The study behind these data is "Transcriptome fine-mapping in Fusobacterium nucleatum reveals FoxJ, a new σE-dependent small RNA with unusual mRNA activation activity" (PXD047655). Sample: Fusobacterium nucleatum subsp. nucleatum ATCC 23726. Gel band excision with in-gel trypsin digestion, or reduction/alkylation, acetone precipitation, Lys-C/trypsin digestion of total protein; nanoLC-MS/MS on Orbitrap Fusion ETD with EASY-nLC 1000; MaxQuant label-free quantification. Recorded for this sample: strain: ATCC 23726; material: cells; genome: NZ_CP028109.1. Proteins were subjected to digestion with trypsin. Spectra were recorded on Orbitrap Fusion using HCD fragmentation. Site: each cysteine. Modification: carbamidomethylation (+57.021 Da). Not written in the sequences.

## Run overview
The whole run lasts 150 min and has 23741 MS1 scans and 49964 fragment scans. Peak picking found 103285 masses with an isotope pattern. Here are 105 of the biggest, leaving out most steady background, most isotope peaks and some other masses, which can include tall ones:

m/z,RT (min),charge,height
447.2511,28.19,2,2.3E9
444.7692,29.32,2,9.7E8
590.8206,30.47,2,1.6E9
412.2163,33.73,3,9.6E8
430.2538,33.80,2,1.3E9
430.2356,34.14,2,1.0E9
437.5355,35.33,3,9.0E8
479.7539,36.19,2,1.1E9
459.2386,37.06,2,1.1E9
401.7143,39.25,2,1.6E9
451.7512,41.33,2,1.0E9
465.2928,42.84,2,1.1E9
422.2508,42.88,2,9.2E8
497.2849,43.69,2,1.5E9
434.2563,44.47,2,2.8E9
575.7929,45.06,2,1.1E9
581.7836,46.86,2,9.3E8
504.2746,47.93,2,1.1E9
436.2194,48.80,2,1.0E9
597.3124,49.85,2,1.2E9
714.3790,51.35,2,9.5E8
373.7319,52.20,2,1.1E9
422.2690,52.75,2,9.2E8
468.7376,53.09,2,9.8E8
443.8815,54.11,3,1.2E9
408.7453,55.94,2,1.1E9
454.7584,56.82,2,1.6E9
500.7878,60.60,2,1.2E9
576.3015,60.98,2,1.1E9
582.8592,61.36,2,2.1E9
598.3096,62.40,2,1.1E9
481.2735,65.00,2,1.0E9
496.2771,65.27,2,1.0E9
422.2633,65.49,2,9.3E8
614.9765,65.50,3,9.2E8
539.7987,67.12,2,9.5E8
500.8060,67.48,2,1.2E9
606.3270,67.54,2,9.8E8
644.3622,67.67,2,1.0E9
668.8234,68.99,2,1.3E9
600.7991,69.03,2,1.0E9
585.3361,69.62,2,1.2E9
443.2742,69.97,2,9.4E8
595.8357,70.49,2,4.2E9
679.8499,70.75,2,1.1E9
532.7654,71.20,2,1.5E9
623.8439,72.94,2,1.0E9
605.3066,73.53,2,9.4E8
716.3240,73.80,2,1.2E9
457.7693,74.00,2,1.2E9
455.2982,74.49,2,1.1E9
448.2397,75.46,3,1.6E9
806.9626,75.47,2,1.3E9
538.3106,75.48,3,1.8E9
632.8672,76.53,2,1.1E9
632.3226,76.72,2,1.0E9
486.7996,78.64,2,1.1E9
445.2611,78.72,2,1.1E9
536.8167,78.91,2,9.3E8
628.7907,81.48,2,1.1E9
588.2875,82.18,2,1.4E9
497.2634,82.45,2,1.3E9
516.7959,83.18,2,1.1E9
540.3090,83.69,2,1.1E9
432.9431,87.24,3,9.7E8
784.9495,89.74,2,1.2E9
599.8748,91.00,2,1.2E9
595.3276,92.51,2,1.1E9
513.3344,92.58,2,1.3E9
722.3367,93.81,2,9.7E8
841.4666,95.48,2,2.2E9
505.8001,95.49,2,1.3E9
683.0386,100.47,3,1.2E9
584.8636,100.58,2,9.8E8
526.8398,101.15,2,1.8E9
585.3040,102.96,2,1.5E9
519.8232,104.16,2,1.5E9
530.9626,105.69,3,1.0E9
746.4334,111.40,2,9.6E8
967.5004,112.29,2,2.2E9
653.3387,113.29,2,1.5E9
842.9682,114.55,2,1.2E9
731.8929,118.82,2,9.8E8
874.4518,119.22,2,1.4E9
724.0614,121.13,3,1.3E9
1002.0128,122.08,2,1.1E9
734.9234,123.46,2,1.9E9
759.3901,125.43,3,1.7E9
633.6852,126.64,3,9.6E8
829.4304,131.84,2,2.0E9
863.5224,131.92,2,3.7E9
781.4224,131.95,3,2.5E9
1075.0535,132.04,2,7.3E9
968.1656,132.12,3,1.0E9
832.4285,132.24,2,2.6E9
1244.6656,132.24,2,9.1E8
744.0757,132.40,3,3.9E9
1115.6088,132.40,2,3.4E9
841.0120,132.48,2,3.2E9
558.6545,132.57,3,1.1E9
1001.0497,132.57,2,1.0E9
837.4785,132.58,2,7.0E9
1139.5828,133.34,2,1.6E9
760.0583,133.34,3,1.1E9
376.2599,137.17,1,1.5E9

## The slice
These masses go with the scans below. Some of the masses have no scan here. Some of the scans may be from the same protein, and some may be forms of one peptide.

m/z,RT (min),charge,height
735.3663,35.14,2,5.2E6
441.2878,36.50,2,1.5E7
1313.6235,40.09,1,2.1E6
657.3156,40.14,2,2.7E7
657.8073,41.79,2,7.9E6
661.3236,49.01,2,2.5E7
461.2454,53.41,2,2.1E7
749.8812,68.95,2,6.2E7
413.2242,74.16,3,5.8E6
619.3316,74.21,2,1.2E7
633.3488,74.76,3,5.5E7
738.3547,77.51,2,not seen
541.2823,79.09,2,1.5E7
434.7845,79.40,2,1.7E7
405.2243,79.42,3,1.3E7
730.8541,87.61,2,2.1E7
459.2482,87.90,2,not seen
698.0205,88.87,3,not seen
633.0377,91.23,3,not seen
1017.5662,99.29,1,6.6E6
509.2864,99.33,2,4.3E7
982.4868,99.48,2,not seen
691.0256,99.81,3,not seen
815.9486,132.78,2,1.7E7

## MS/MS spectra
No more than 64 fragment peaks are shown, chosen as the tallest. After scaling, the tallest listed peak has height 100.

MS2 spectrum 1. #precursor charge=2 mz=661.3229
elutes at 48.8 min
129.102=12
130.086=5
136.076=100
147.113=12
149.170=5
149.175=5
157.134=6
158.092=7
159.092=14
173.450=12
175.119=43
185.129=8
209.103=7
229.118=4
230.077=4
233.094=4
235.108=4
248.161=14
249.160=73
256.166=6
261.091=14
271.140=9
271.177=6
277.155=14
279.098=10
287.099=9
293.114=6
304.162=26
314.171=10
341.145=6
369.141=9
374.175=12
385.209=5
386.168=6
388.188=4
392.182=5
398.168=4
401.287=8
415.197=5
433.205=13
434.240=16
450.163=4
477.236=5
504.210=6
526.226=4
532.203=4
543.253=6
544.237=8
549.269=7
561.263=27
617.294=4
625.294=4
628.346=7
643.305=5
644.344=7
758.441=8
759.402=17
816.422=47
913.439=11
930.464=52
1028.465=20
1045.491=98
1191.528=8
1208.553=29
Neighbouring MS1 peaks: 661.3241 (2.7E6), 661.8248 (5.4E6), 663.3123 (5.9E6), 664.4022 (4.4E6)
Fragment ions: {"175.119": "y(1) +R", "304.162": "y(2) +E", "433.205": "y(3) +E", "561.263": "y(4) +Q", "759.402": "y(6) +VV", "816.422": "y(7) +G", "930.464": "y(8) +N", "1045.491": "y(9) +D", "1208.553": "y(10) +Y", "277.155": "b(2) +IY", "392.182": "b(3) +D", "158.092": "y(1)-NH3", "415.197": "y(3)-H2O", "543.253": "y(4)-H2O", "544.237": "y(4)-NH3", "643.305": "y(5)-NH3", "913.439": "y(8)-NH3", "1028.465": "y(9)-NH3", "1191.528": "y(10)-NH3", "374.175": "b(3)-H2O", "249.160": "a(2)", "230.077": "int DN", "256.166": "int GVV", "271.140": "int NGV", "279.098": "int YD", "287.099": "int DNG", "386.168": "int DNGV", "450.163": "int YDNG", "136.076": "imm(Y)"}
Putative peptide: IYDNGVVQEER (high, 99%)
Source protein: MORN repeat protein (HMPREF0397_0957, D5RCM2)

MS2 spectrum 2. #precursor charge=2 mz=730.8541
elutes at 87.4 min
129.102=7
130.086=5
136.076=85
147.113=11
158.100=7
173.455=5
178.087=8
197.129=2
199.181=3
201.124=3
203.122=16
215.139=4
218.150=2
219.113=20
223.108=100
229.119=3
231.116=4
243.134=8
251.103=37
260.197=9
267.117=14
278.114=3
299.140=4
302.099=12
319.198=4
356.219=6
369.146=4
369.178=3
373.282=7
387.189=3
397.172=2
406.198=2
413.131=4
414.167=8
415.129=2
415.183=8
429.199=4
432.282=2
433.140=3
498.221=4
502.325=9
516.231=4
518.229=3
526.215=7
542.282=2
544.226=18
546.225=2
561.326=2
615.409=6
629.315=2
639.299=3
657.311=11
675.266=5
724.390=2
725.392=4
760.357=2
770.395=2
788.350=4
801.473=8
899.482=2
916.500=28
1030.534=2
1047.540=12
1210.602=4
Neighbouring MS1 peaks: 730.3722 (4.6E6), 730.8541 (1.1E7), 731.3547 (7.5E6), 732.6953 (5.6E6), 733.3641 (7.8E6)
Fragment ions: {"147.113": "y(1) +K", "260.197": "y(2) +I", "373.282": "y(3) +I", "502.325": "y(4) +E", "615.409": "y(5) +I", "801.473": "y(7) +GE", "916.500": "y(8) +N[+0.9840]", "1047.540": "y(9) +M", "1210.602": "y(10) +Y", "251.103": "b(2) +SY", "414.167": "b(3) +Y", "129.102": "y(1)-H2O", "130.086": "y(1)-NH3", "899.482": "y(8)-NH3", "223.108": "a(2)", "215.139": "int EI-CO", "243.134": "int EI", "302.099": "int N[+0.9840]GE", "356.219": "int IEI", "415.183": "int N[+0.9840]GEI", "429.199": "int GEIE", "433.140": "int MN[+0.9840]GE", "136.076": "imm(Y)"}
Putative peptide: SYYMN[+0.9840]GEIEIIK (high, 99%)
Source protein: MORN repeat protein (HMPREF0397_0957, D5RCM2)

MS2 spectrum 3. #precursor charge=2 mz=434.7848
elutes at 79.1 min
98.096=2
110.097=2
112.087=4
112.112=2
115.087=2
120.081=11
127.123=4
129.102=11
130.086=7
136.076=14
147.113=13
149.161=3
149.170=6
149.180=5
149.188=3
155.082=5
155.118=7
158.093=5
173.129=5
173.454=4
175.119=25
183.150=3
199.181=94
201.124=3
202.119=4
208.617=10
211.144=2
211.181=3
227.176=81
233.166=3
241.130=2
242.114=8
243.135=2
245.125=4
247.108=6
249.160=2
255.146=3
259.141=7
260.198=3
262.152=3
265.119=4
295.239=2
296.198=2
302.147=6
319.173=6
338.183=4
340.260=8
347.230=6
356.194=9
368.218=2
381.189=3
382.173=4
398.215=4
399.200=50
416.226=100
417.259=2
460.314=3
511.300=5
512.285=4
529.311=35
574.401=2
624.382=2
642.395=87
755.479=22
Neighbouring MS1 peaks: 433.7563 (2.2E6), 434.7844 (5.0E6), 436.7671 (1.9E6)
Fragment ions: {"175.119": "y(1) +R", "262.152": "y(2) +S", "319.173": "y(3) +G", "416.226": "y(4) +P", "208.617": "y(4)++", "529.311": "y(5) +L", "642.395": "y(6) +L", "755.479": "y(7) +L", "227.176": "b(2) +IL", "340.260": "b(3) +L", "158.093": "y(1)-NH3", "245.125": "y(2)-NH3", "302.147": "y(3)-NH3", "398.215": "y(4)-H2O", "399.200": "y(4)-NH3", "511.300": "y(5)-H2O", "512.285": "y(5)-NH3", "624.382": "y(6)-H2O", "199.181": "a(2)", "155.082": "int PG", "183.150": "int LP-CO", "211.144": "int LP", "242.114": "int PGS", "112.087": "imm(R-NH3)"}
Putative peptide: ILLLPGSR (high, 99%)
Source protein: Lipid-A-disaccharide synthase (lpxB, D5RAK6)

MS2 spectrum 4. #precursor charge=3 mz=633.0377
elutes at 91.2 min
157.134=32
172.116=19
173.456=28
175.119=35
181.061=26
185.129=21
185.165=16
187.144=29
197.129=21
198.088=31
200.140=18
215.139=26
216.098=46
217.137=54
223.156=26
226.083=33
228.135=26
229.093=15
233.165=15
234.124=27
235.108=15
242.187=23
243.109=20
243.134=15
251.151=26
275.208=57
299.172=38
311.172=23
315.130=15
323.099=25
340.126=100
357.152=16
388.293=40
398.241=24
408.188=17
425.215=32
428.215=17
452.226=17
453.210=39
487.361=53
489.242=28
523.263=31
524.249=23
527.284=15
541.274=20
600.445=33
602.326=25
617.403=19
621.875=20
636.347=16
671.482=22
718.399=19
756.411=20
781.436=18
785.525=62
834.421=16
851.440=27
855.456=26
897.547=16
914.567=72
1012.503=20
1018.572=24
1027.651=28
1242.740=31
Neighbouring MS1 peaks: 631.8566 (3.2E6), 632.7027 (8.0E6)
Fragment ions: {"275.208": "y(2) +KK", "388.293": "y(3) +I", "487.361": "y(4) +V", "600.445": "y(5) +I", "671.482": "y(6) +A", "785.525": "y(7) +N", "914.567": "y(8) +E", "1027.651": "y(9) +L", "1242.740": "y(12) +GGT", "621.875": "y(12)++", "243.109": "b(2) +QN", "357.152": "b(3) +N", "541.274": "b(5) +LA", "897.547": "y(8)-NH3", "226.083": "b(2)-NH3", "340.126": "b(3)-NH3", "452.226": "b(4)-H2O", "453.210": "b(4)-NH3", "523.263": "b(5)-H2O", "524.249": "b(5)-NH3", "636.347": "b(6)-H2O", "851.440": "b(9)-H2O", "157.134": "int LA-CO", "185.129": "int LA", "187.144": "int TL-CO", "197.129": "int TL-H2O", "198.088": "int GGT-H2O", "200.140": "int NL-CO", "215.139": "int TL", "216.098": "int GGT", "228.135": "int NL", "229.093": "int NN", "242.187": "int IK", "243.134": "int LE", "299.172": "int NLA", "315.130": "int ENA", "398.241": "int NAIV", "428.215": "int LENA"}
Putative peptide: QNNLALGGTLENAIVIKK picked at isotope +1 (high, 99%)
Source protein: UDP-3-O-acyl-N-acetylglucosamine deacetylase (lpxC, D5RAK2)

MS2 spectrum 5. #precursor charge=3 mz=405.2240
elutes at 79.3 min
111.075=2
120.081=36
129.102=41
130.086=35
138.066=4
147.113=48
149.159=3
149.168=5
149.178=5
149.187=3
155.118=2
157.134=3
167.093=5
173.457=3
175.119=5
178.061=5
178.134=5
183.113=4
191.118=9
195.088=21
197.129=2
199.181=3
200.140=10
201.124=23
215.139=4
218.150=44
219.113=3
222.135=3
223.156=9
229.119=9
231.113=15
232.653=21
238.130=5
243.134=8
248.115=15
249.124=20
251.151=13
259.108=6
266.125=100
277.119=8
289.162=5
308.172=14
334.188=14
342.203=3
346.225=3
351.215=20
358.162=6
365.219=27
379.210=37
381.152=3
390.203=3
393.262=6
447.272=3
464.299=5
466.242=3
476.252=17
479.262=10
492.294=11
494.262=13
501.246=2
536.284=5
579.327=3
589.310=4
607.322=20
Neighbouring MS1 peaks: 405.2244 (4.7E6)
Fragment ions: {"147.113": "y(1) +K", "218.150": "y(2) +A", "365.219": "y(3) +F", "183.113": "y(3)++", "494.262": "y(4) +E", "266.125": "b(3) +AGH", "379.210": "b(4) +L", "492.294": "b(5) +I", "607.322": "b(6) +D", "129.102": "y(1)-H2O", "130.086": "y(1)-NH3", "200.140": "y(2)-H2O", "201.124": "y(2)-NH3", "476.252": "y(4)-H2O", "248.115": "b(3)-H2O", "589.310": "b(6)-H2O", "238.130": "a(3)", "351.215": "a(4)", "464.299": "a(5)", "579.327": "a(6)", "167.093": "int GH-CO", "191.118": "int FA-CO", "195.088": "int GH", "215.139": "int IE-CO", "219.113": "int FA", "223.156": "int HL-CO", "229.119": "int ID", "243.134": "int IE", "249.124": "int EF-CO", "251.151": "int HL", "259.108": "int EF-H2O", "277.119": "int EF", "308.172": "int GHL", "342.203": "int LID", "358.162": "int DIE", "390.203": "int IEF", "479.262": "int HLID", "120.081": "imm(F)"}
Putative peptide: AGHLIDIEFAK (high, 99%)
Source protein: UDP-3-O-acyl-N-acetylglucosamine deacetylase (lpxC, D5RAK2)

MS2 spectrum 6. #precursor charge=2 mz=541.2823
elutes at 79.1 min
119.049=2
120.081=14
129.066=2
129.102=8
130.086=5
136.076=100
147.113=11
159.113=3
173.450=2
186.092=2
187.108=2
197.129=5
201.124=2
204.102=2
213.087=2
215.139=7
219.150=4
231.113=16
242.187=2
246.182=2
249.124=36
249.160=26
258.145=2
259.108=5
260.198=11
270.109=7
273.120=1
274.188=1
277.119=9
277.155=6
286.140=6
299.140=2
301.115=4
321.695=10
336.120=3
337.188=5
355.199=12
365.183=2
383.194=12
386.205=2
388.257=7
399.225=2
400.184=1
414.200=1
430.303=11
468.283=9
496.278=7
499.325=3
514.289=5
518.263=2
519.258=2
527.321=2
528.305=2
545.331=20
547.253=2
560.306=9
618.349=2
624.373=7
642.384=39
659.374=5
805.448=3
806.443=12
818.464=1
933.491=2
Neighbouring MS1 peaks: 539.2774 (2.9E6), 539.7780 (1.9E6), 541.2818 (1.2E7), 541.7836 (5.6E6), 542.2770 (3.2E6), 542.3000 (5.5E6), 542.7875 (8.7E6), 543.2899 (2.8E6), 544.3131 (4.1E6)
Fragment ions: {"147.113": "y(1) +K", "260.198": "y(2) +L", "430.303": "y(4) +GI", "545.331": "y(5) +N[+0.9840]", "642.384": "y(6) +P", "321.695": "y(6)++", "805.448": "y(7) +Y", "277.119": "b(2) +EF", "129.102": "y(1)-H2O", "130.086": "y(1)-NH3", "242.187": "y(2)-H2O", "528.305": "y(5)-NH3", "259.108": "b(2)-H2O", "249.124": "a(2)", "213.087": "int PN[+0.9840]", "270.109": "int PN[+0.9840]G", "286.140": "int N[+0.9840]GI", "383.194": "int PN[+0.9840]GI", "399.225": "int N[+0.9840]GIL", "496.278": "int PN[+0.9840]GIL", "120.081": "imm(F)", "136.076": "imm(Y)"}
Putative peptide: EFYPN[+0.9840]GILK (high, 99%)
Source protein: MORN repeat protein (HMPREF0397_0957, D5RCM2)

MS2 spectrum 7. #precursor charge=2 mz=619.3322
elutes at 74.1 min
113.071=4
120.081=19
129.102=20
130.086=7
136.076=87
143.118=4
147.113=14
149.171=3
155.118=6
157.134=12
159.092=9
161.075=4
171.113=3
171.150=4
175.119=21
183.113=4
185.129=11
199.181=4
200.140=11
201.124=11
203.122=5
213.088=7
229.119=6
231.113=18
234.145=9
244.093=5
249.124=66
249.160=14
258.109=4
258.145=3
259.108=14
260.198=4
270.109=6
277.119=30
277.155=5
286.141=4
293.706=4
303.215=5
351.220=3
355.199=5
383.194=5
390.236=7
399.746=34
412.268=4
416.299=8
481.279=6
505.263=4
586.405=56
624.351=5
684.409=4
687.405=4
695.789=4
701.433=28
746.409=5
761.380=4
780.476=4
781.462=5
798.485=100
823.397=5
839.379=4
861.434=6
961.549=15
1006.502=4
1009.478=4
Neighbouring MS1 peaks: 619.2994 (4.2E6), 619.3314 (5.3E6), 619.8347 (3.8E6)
Compared with scan 6, this peptide measures about 156.10 Da heavier. Shared peaks include that scan's b(2). Shifted by that mass: scan 6's y(1) to 303.215 (y(2) here), y(2) to 416.299 (y(3) here), y(4) to 586.405 (y(5) here), y(5) to 701.433 (y(6) here), y(6) to 798.485 (y(7) here).
Fragment ions: {"175.119": "y(1) +R", "303.215": "y(2) +K", "416.299": "y(3) +L", "586.405": "y(5) +GI", "293.706": "y(5)++", "701.433": "y(6) +N[+0.9840]", "351.220": "y(6)++", "798.485": "y(7) +P", "399.746": "y(7)++", "961.549": "y(8) +Y", "481.279": "y(8)++", "277.119": "b(2) +EF", "684.409": "y(6)-NH3", "781.462": "y(7)-NH3", "259.108": "b(2)-H2O", "249.124": "a(2)", "143.118": "int GI-CO", "171.113": "int GI", "213.088": "int PN[+0.9840]", "270.109": "int PN[+0.9840]G", "286.141": "int N[+0.9840]GI", "383.194": "int PN[+0.9840]GI", "120.081": "imm(F)", "136.076": "imm(Y)"}
Putative peptide: EFYPN[+0.9840]GILKR (high, 99%)
Source protein: MORN repeat protein (HMPREF0397_0957, D5RCM2)

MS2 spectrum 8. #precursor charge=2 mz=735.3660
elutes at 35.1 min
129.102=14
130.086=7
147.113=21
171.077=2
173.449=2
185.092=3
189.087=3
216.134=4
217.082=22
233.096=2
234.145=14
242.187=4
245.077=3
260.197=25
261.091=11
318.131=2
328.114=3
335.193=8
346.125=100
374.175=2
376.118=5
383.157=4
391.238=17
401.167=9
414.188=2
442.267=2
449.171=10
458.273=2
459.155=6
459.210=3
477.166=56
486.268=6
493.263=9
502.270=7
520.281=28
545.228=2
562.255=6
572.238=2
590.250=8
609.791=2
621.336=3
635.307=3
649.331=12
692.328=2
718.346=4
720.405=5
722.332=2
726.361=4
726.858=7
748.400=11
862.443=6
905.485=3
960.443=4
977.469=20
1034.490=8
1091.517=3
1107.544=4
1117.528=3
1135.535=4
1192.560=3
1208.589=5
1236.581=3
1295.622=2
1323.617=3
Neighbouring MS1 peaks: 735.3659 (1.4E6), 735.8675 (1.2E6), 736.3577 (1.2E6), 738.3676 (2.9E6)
Fragment ions: {"147.113": "y(1) +K", "234.145": "y(2) +S", "335.193": "y(3) +T", "493.263": "y(5) +GT", "722.332": "y(7) +ND", "486.268": "b(4)", "649.331": "b(5) +Y", "748.400": "b(6) +V", "862.443": "b(7) +N", "977.469": "b(8) +D", "1034.490": "b(9) +G", "1135.535": "b(10) +T", "1236.581": "b(11) +T", "1323.617": "b(12) +S", "129.102": "y(1)-H2O", "130.086": "y(1)-NH3", "216.134": "y(2)-H2O", "1295.622": "y(12)-H2O", "960.443": "b(8)-NH3", "1117.528": "b(10)-H2O", "609.791": "b(11)-H2O++", "458.273": "a(4)", "621.336": "a(5)", "720.405": "a(6)", "1107.544": "a(10)", "1208.589": "a(11)", "726.361": "parent-H2O++", "726.858": "parent-NH3++"}
Putative peptide: RETVYVNDGTTSK (high, 99%)
Source protein: MORN repeat protein (HMPREF0397_0957, D5RCM2)

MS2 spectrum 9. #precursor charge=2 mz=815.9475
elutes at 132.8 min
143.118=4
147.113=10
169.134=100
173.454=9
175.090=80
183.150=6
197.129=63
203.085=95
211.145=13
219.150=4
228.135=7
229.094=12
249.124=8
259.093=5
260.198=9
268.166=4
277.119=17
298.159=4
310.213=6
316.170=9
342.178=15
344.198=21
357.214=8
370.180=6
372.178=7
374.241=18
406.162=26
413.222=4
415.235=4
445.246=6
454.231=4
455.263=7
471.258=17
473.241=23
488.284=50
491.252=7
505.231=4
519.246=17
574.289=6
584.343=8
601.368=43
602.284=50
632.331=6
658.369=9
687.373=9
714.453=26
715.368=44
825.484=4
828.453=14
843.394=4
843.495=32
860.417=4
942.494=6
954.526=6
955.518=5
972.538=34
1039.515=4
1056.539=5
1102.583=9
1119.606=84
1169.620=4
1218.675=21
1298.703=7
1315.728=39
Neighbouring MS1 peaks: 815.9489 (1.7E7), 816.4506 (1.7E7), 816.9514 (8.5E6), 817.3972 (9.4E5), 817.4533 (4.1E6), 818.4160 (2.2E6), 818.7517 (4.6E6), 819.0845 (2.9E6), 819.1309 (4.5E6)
Fragment ions: {"147.113": "y(1) +K", "260.198": "y(2) +L", "374.241": "y(3) +N", "488.284": "y(4) +N", "601.368": "y(5) +I", "714.453": "y(6) +I", "843.495": "y(7) +E", "972.538": "y(8) +E", "1119.606": "y(9) +F", "1218.675": "y(10) +V", "1315.728": "y(11) +P", "658.369": "y(11)++", "203.085": "b(2) +AM", "316.170": "b(3) +L", "413.222": "b(4) +P", "357.214": "y(3)-NH3", "471.258": "y(4)-NH3", "584.343": "y(5)-NH3", "825.484": "y(7)-H2O", "954.526": "y(8)-H2O", "955.518": "y(8)-NH3", "1102.583": "y(9)-NH3", "1298.703": "y(11)-NH3", "298.159": "b(3)-H2O", "175.090": "a(2)", "169.134": "int PV-CO", "183.150": "int LP-CO", "197.129": "int PV", "211.145": "int LP", "228.135": "int IN", "229.094": "int NN", "249.124": "int FE-CO", "259.093": "int EE", "277.119": "int FE", "310.213": "int LPV", "342.178": "int INN", "344.198": "int PVF", "372.178": "int EEI", "406.162": "int FEE", "455.263": "int IINN", "473.241": "int PVFE", "505.231": "int VFEE", "519.246": "int FEEI", "602.284": "int PVFEE", "715.368": "int PVFEEI"}
Putative peptide: AMLPVFEEIINNLK (high, 99%)
Source protein: Lipid-A-disaccharide synthase (lpxB, D5RAK6)

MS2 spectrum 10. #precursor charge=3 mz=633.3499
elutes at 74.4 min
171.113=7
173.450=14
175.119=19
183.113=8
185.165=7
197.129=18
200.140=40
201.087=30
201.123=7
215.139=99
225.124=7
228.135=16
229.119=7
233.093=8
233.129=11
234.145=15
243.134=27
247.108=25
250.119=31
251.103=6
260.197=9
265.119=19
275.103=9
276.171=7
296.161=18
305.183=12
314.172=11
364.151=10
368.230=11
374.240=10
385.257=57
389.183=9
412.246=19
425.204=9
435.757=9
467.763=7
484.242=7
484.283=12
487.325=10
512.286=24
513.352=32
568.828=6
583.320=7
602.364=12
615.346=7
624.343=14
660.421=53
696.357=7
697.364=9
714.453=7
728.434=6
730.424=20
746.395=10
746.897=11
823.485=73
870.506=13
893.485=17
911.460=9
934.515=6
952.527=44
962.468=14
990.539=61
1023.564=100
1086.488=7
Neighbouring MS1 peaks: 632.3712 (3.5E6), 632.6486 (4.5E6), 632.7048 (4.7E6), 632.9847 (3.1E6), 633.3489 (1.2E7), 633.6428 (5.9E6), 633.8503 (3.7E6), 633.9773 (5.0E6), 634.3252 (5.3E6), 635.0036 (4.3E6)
Fragment ions: {"260.197": "y(2) +IK", "228.135": "b(2) +NI", "200.140": "a(2)"}
Putative peptide: NIVEYDGIGLHKGEIIK (low, 45%); PNVGKSSILNSLLREDR (very low, 10%)
Source protein: UDP-3-O-acyl-N-acetylglucosamine deacetylase (lpxC, D5RAK2), if the peptide is right
Likely co-fragmented peptide: NYPYQLNISR [z=2] - y(1) 175.119, y(5) 602.364, y(6) 730.424, y(7) 893.485, y(8) 990.539

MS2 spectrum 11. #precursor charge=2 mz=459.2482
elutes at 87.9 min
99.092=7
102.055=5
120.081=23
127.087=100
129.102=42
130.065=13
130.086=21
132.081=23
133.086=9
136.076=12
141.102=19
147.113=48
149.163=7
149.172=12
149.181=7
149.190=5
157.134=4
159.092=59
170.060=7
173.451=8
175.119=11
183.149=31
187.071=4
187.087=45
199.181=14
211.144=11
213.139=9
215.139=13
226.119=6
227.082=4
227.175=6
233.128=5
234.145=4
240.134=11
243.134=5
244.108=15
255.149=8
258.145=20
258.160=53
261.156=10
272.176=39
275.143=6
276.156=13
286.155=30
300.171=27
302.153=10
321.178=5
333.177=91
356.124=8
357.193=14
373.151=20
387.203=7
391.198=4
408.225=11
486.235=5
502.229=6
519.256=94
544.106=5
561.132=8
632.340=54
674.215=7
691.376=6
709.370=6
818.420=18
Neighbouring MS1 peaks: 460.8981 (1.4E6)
Fragment ions: {"147.113": "y(1) +K", "276.156": "y(2) +E", "333.177": "y(3) +G", "519.256": "y(4) +W", "632.340": "y(5) +I", "818.420": "y(6) +W", "286.155": "b(2) +VW", "129.102": "y(1)-H2O", "130.086": "y(1)-NH3", "258.145": "y(2)-H2O", "502.229": "y(4)-NH3", "258.160": "a(2)", "187.071": "int GE", "244.108": "int WG", "272.176": "int WI-CO", "300.171": "int WI", "357.193": "int IWG", "373.151": "int WGE", "486.235": "int IWGE", "102.055": "imm(E)", "159.092": "imm(W)"}
Putative peptide: VWIWGEK (high, 99%)
Source protein: Lipid-A-disaccharide synthase (lpxB, D5RAK6)

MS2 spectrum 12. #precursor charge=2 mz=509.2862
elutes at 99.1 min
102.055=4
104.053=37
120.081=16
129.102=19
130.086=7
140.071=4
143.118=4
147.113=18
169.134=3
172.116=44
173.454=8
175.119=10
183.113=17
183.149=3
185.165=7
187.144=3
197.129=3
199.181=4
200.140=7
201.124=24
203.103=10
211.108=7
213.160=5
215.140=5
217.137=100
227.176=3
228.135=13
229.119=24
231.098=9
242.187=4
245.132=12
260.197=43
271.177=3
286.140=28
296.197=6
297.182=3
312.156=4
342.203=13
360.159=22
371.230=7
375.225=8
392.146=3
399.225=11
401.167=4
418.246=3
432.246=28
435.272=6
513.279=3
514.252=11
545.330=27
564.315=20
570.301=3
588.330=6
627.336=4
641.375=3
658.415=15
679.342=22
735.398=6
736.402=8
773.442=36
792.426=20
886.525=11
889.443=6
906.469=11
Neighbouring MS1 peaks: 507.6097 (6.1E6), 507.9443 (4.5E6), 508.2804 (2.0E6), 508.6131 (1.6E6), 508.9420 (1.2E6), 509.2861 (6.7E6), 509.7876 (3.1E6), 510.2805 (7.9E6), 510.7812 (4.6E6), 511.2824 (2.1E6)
Fragment ions: {"147.113": "y(1) +K", "260.197": "y(2) +L", "375.225": "y(3) +D", "432.246": "y(4) +G", "545.330": "y(5) +I", "658.415": "y(6) +I", "773.442": "y(7) +D", "886.525": "y(8) +L", "245.132": "b(2) +ML", "360.159": "b(3) +D", "129.102": "y(1)-H2O", "130.086": "y(1)-NH3", "242.187": "y(2)-H2O", "217.137": "a(2)", "199.181": "int II-CO", "201.124": "int LD-CO", "227.176": "int II", "229.119": "int LD", "286.140": "int IGD", "342.203": "int LDI", "399.225": "int DIIG", "104.053": "imm(M)"}
Putative peptide: MLDIIGDLK (high, 99%)
Source protein: UDP-3-O-acyl-N-acetylglucosamine deacetylase (lpxC, D5RAK2)
Likely co-fragmented peptide: LNIDEFIR [z=2] - y(1) 175.119, b(2) 228.135, y(3) 435.272, y(4) 564.315, y(5) 679.342, y(6) 792.426, y(7) 906.469

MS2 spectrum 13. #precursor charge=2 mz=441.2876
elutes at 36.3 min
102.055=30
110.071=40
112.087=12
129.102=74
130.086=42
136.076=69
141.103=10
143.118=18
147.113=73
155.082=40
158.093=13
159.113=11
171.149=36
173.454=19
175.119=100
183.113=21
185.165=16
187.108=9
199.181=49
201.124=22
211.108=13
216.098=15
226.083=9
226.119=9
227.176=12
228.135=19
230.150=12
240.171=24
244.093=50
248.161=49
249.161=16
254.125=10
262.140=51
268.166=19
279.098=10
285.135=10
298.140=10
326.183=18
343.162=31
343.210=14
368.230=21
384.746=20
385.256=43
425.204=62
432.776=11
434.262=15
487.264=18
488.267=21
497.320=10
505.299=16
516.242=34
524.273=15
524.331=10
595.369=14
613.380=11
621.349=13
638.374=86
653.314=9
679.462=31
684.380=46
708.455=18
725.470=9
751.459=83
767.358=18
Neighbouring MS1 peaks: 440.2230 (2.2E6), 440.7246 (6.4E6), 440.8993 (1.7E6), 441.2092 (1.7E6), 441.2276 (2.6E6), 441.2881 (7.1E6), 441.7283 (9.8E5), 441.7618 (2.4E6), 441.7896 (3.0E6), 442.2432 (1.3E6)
Fragment ions: {"175.119": "y(1) +R", "385.256": "y(3) +PI", "384.746": "y(6)++ +LNR", "227.176": "b(2) +IL", "497.320": "b(4) +NR", "249.161": "b(4)++", "158.093": "y(1)-NH3", "368.230": "y(3)-NH3", "524.331": "y(4)-NH3", "638.374": "y(5)-NH3", "751.459": "y(6)-NH3", "199.181": "a(2)", "432.776": "parent-NH3++", "112.087": "imm(R-NH3)"}
Putative peptide: ILNRPIR (medium, 80%)
Source protein: UDP-3-O-acyl-N-acetylglucosamine deacetylase (lpxC, D5RAK2), if the peptide is right
Likely co-fragmented peptide: INEVYDK [z=2] - y(1) 147.113, b(2) 228.135, y(2) 262.140, y(3) 425.204, y(4) 524.273, y(5) 653.314, y(6) 767.358

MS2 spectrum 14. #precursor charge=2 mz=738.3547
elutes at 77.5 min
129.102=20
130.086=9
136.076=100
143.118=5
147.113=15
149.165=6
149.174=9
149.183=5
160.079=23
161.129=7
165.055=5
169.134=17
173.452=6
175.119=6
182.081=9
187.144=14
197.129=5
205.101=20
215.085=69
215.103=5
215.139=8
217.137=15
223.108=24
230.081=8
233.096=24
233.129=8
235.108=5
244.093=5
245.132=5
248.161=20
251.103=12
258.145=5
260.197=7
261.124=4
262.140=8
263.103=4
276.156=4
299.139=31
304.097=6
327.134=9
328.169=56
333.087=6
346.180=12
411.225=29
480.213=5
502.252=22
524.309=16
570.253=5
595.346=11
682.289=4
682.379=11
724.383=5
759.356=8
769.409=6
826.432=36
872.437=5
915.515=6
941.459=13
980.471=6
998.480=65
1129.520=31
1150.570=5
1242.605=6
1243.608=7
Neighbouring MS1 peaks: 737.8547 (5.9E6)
Fragment ions: {"147.113": "y(1) +K", "260.197": "y(2) +I", "915.515": "y(8)", "251.103": "b(2) +SY", "129.102": "y(1)-H2O", "130.086": "y(1)-NH3", "233.096": "b(2)-H2O", "223.108": "a(2)", "136.076": "imm(Y)"}
Putative peptide: SYYM[+15.9949]NGEIEIIK (low, 45%)
Source protein: MORN repeat protein (HMPREF0397_0957, D5RCM2), if the peptide is right

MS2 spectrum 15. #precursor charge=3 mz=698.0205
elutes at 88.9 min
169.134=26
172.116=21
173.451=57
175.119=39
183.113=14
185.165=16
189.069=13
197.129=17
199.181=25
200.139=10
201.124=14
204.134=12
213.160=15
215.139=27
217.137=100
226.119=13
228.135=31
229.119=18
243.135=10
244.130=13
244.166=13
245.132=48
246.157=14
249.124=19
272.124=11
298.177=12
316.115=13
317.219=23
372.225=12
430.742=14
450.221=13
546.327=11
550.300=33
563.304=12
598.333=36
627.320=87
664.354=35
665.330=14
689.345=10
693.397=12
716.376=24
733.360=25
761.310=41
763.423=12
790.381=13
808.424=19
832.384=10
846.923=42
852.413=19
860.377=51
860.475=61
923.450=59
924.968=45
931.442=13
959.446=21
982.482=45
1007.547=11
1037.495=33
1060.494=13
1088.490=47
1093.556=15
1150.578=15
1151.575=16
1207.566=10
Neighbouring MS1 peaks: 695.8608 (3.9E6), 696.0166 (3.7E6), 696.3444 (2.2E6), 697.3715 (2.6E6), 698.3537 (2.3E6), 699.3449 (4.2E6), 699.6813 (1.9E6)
Fragment ions: {"175.119": "y(1) +R", "550.300": "y(4) +EFV", "665.330": "y(5) +D", "627.320": "y(10)++", "733.360": "y(12)++ +PD", "790.381": "y(13)++ +N", "846.923": "y(14)++ +L", "924.968": "y(16)++ +GV", "982.482": "y(17)++ +D", "244.130": "b(2) +KD", "226.119": "b(2)-H2O", "272.124": "int DGV"}
Putative peptide: KDGVLNPDGLRFDDEFVR (high, 99%)
Source protein: UDP-3-O-acyl-N-acetylglucosamine deacetylase (lpxC, D5RAK2)
Likely co-fragmented peptide: SDDRTGEVVEFPVTLDTSK [z=3] - y(4) 450.221, y(5) 563.304, y(6) 664.354, b(7) 761.310, y(7) 763.423, b(8) 860.377, y(8) 860.475, b(9) 959.446, y(9) 1007.547, b(10) 1088.490

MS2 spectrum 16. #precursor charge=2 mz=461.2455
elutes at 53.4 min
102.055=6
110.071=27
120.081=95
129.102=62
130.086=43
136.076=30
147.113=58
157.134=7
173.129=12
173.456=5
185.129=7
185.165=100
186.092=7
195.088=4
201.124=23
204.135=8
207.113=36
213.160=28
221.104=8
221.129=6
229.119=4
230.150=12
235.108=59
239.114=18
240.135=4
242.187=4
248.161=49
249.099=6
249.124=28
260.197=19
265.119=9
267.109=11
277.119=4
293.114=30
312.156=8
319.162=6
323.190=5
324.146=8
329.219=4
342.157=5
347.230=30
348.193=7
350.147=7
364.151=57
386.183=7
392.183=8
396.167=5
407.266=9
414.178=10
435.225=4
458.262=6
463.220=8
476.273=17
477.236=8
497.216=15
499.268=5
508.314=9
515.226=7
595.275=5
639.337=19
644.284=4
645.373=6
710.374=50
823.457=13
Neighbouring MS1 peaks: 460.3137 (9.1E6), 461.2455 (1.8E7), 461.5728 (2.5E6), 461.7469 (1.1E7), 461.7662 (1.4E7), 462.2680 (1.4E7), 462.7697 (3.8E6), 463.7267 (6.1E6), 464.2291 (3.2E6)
Fragment ions: {"147.113": "y(1) +K", "260.197": "y(2) +L", "407.266": "y(3) +F", "508.314": "y(4) +T", "645.373": "y(5) +H", "323.190": "y(5)++", "277.119": "b(2) +FE", "414.178": "b(3) +H", "515.226": "b(4) +T", "129.102": "y(1)-H2O", "130.086": "y(1)-NH3", "242.187": "y(2)-H2O", "396.167": "b(3)-H2O", "497.216": "b(4)-H2O", "644.284": "b(5)-H2O", "249.124": "a(2)", "386.183": "a(3)", "499.268": "int HTFL", "102.055": "imm(E)", "110.071": "imm(H)", "120.081": "imm(F)"}
Putative peptide: FEHTFLK (high, 99%)
Source protein: UDP-3-O-acyl-N-acetylglucosamine deacetylase (lpxC, D5RAK2)
Likely co-fragmented peptide: VLAYEVTK [z=2] - b(2) 213.160, y(2) 248.161, y(3) 347.230, y(4) 476.273, y(5) 639.337, y(6) 710.374, y(7) 823.457

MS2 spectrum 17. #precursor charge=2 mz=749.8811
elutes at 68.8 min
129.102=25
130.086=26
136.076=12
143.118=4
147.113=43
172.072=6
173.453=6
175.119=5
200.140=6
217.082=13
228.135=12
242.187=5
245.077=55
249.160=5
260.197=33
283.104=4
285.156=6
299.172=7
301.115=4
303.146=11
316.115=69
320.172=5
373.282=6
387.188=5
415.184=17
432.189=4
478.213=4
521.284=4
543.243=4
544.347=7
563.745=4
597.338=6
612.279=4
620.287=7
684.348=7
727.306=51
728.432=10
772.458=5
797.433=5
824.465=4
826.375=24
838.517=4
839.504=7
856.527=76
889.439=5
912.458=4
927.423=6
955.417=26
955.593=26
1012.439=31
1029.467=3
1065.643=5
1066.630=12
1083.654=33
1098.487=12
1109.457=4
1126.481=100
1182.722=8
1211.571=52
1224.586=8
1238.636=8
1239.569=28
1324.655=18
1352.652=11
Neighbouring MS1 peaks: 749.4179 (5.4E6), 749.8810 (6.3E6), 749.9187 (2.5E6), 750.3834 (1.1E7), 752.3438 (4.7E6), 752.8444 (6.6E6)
Fragment ions: {"147.113": "y(1) +K", "260.197": "y(2) +L", "373.282": "y(3) +L", "544.347": "y(5) +GN", "772.458": "y(7) +VE", "320.172": "b(2) +YR", "612.279": "b(4) +EY", "727.306": "b(5) +D", "826.375": "b(6) +V", "955.417": "b(7) +E", "478.213": "b(7)++", "1012.439": "b(8) +G", "1126.481": "b(9) +N", "563.745": "b(9)++", "1239.569": "b(10) +L", "620.287": "b(10)++", "1352.652": "b(11) +L", "129.102": "y(1)-H2O", "130.086": "y(1)-NH3", "242.187": "y(2)-H2O", "303.146": "b(2)-NH3", "432.189": "b(3)-NH3", "1109.457": "b(9)-NH3", "927.423": "a(7)", "1098.487": "a(9)", "1211.571": "a(10)", "1324.655": "a(11)", "172.072": "int GN", "200.140": "int NL-CO", "228.135": "int NL", "283.104": "int EGN-H2O", "285.156": "int GNL", "301.115": "int EGN", "136.076": "imm(Y)"}
Putative peptide: YREYDVEGNLLK (high, 99%)
Source protein: MORN repeat protein (HMPREF0397_0957, D5RCM2)

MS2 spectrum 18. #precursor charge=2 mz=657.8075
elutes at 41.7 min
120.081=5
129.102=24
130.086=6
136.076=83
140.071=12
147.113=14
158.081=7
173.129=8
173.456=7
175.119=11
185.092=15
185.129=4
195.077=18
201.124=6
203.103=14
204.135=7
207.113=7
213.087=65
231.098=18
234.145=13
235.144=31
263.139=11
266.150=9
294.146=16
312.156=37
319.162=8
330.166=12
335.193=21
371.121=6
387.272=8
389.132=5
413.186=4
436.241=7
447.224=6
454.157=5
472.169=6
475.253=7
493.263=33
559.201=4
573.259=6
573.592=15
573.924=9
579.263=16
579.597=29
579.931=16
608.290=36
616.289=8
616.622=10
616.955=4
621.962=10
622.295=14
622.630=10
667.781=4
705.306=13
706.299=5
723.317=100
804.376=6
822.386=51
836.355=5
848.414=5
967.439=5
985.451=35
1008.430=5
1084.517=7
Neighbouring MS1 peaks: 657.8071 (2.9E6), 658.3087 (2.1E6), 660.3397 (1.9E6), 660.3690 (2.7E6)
Against scan 8, this peptide measures about 155.12 Da lighter. Shared peaks include that scan's y(1), y(2), y(3) and y(5).
Fragment ions: {"147.113": "y(1) +K", "234.145": "y(2) +S", "335.193": "y(3) +T", "436.241": "y(4) +T", "493.263": "y(5) +G", "608.290": "y(6) +D", "723.317": "y(7) +N[+0.9840]", "822.386": "y(8) +V", "985.451": "y(9) +Y", "1084.517": "y(10) +V", "231.098": "b(2) +ET", "330.166": "b(3) +V", "129.102": "y(1)-H2O", "130.086": "y(1)-NH3", "475.253": "y(5)-H2O", "705.306": "y(7)-H2O", "804.376": "y(8)-H2O", "967.439": "y(9)-H2O", "213.087": "b(2)-H2O", "312.156": "b(3)-H2O", "203.103": "a(2)", "173.129": "int TV-CO", "201.124": "int TV", "235.144": "int VY-CO", "263.139": "int VY", "389.132": "int N[+0.9840]DGT", "136.076": "imm(Y)"}
Putative peptide: ETVYVN[+0.9840]DGTTSK (high, 99%)
Source protein: MORN repeat protein (HMPREF0397_0957, D5RCM2)

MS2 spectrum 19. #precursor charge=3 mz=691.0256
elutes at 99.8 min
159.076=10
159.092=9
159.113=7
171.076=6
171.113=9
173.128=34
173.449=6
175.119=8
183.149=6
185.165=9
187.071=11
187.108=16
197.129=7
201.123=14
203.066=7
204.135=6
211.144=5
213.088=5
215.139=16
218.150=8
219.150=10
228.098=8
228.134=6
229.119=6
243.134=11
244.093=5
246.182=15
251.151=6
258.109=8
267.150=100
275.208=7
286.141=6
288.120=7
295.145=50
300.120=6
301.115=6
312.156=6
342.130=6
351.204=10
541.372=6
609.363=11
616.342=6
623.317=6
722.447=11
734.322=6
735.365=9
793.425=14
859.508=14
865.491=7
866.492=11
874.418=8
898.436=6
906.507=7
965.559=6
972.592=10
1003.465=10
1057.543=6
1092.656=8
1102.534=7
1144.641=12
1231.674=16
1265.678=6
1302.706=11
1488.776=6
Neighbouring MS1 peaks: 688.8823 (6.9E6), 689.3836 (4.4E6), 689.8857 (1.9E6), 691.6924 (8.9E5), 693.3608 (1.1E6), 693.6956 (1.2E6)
Fragment ions: {"246.182": "y(2) +VK", "609.363": "y(5) +SYL", "722.447": "y(6) +L", "859.508": "y(7) +H", "972.592": "y(8) +L", "1144.641": "y(10) +GD", "1231.674": "y(11) +S", "616.342": "y(11)++", "1302.706": "y(12) +A", "1488.776": "y(14) +GE", "295.145": "b(2) +FF", "267.150": "a(2)", "258.109": "int GEA", "286.141": "int GDL", "288.120": "int TGE"}
Putative peptide: FFVSTGEASGDLHLSYLVK picked at isotope +1 (high, 99%)
Source protein: Lipid-A-disaccharide synthase (lpxB, D5RAK6)

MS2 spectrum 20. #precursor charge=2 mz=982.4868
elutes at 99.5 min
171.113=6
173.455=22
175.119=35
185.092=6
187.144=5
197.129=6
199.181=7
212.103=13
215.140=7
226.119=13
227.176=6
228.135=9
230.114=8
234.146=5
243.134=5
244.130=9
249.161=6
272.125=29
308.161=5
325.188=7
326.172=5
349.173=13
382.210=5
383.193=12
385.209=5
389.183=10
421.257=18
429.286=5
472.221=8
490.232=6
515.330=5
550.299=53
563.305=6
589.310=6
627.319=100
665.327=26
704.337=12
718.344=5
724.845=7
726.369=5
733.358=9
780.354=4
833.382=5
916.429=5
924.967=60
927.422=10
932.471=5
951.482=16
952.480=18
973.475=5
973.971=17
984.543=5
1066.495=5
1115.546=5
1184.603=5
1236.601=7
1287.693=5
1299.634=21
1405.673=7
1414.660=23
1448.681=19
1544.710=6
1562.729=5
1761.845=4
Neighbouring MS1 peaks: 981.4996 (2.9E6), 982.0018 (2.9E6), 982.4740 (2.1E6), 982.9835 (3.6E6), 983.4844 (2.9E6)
Relative to scan 15, this peptide measures about 128.08 Da lighter. Shared peaks include that scan's y(1), y(4), y(5), y(10)++, y(12)++ and y(16)++.
Fragment ions: {"175.119": "y(1) +R", "421.257": "y(3) +FV", "550.299": "y(4) +E", "665.327": "y(5) +D", "780.354": "y(6) +D", "927.422": "y(7) +F", "627.319": "y(10)++ +GLR", "733.358": "y(12)++ +PD", "924.967": "y(16)++", "272.125": "b(3) +DGV", "385.209": "b(4) +L", "1184.603": "b(11)", "1299.634": "b(12) +D", "1414.660": "b(13) +D", "1066.495": "y(8)-NH3", "1236.601": "y(10)-NH3", "1448.681": "y(12)-NH3", "724.845": "y(12)-NH3++", "1562.729": "y(13)-NH3", "244.130": "a(3)", "973.475": "parent-H2O++", "973.971": "parent-NH3++", "171.113": "int GL", "212.103": "int NP", "228.135": "int LN", "325.188": "int LNP", "383.193": "int PDGL"}
Putative peptide: DGVLNPDGLRFDDEFVR (fairly high, 90%)
Source protein: UDP-3-O-acyl-N-acetylglucosamine deacetylase (lpxC, D5RAK2)

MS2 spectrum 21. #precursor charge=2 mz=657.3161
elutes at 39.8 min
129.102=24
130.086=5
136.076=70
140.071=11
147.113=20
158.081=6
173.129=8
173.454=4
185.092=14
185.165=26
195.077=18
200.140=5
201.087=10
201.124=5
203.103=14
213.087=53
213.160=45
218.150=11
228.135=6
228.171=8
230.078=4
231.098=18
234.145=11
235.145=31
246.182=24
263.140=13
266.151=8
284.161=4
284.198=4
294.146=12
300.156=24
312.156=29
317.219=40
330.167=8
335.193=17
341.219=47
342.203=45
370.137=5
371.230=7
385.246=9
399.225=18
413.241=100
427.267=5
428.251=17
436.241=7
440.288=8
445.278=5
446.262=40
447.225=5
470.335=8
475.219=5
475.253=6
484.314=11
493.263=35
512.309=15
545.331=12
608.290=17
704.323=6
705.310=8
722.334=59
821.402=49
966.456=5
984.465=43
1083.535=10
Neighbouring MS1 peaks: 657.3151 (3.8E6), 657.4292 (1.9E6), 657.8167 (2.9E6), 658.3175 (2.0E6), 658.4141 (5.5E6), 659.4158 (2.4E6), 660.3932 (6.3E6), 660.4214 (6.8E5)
Compared with scan 18, the neutral mass is about 0.98 Da lighter. Shared peaks include that scan's b(2), b(3), y(1), y(2), y(3), y(4), y(5) and y(6). Shifted by that mass: that scan's y(7) to 722.334, y(8) to 821.402, y(9) to 984.465, y(10) to 1083.535.
Fragment ions: {"147.113": "y(1) +K", "234.145": "y(2) +S", "335.193": "y(3) +T", "436.241": "y(4) +T", "493.263": "y(5) +G", "608.290": "y(6) +D", "722.334": "y(7) +N", "821.402": "y(8) +V", "984.465": "y(9) +Y", "1083.535": "y(10) +V", "231.098": "b(2) +ET", "330.167": "b(3) +V", "129.102": "y(1)-H2O", "130.086": "y(1)-NH3", "475.253": "y(5)-H2O", "704.323": "y(7)-H2O", "705.310": "y(7)-NH3", "966.456": "y(9)-H2O", "213.087": "b(2)-H2O", "312.156": "b(3)-H2O", "475.219": "b(4)-H2O", "203.103": "a(2)", "173.129": "int TV-CO", "201.124": "int TV", "230.078": "int ND", "235.145": "int VY-CO", "263.140": "int VY", "136.076": "imm(Y)"}
Putative peptide: ETVYVNDGTTSK (high, 99%)
Source protein: MORN repeat protein (HMPREF0397_0957, D5RCM2)

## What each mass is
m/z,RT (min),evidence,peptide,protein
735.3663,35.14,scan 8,RETVYVNDGTTSK,MORN repeat protein (D5RCM2)
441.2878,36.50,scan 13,ILNRPIR (uncertain),"lpxC, if the peptide is right"
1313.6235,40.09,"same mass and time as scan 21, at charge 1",ETVYVNDGTTSK,MORN repeat protein (D5RCM2)
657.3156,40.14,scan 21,ETVYVNDGTTSK,MORN repeat protein (D5RCM2)
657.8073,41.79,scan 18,ETVYVN[+0.9840]DGTTSK,MORN repeat protein (D5RCM2)
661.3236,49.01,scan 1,IYDNGVVQEER,MORN repeat protein (D5RCM2)
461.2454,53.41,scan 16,FEHTFLK,lpxC
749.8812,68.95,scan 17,YREYDVEGNLLK,MORN repeat protein (D5RCM2)
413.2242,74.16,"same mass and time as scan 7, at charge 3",EFYPN[+0.9840]GILKR,MORN repeat protein (D5RCM2)
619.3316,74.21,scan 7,EFYPN[+0.9840]GILKR,MORN repeat protein (D5RCM2)
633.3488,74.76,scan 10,NIVEYDGIGLHKGEIIK (only a guess),"lpxC, if the peptide is right"
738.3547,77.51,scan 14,SYYM[+15.9949]NGEIEIIK (only a guess),"MORN repeat protein (D5RCM2), if the peptide is right"
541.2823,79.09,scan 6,EFYPN[+0.9840]GILK,MORN repeat protein (D5RCM2)
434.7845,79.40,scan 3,ILLLPGSR,lpxB
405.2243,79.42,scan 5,AGHLIDIEFAK,lpxC
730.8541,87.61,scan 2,SYYMN[+0.9840]GEIEIIK,MORN repeat protein (D5RCM2)
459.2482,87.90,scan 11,VWIWGEK,lpxB
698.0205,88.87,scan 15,KDGVLNPDGLRFDDEFVR,lpxC
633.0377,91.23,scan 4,QNNLALGGTLENAIVIKK picked at isotope +1,lpxC
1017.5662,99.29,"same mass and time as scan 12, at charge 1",MLDIIGDLK,lpxC
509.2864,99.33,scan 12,MLDIIGDLK,lpxC
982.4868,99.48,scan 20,DGVLNPDGLRFDDEFVR,lpxC
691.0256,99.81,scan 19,FFVSTGEASGDLHLSYLVK picked at isotope +1,lpxB
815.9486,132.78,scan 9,AMLPVFEEIINNLK,lpxB

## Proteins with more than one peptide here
- Scans 1, 2, 6, 7, 8, 17, 18 and 21: 7 peptides of MORN repeat protein (HMPREF0397_0957, D5RCM2). These scans cover residues 18-28, 41-52, 89-110 and 160-171 of its 181 residues. Scan 14 may belong here too.
- Scans 3, 9, 11 and 19: 4 peptides of Lipid-A-disaccharide synthase (lpxB, D5RAK6). These scans cover residues 3-21, 121-127, 177-184 and 190-203 of its 356 residues.
- Scans 4, 5, 12, 15, 16 and 20: 6 peptides of UDP-3-O-acyl-N-acetylglucosamine deacetylase (lpxC, D5RAK2). These scans cover residues 167-173, 207-241, 244-252 and 267-277 of its 283 residues. Scans 10 and 13 may belong here too.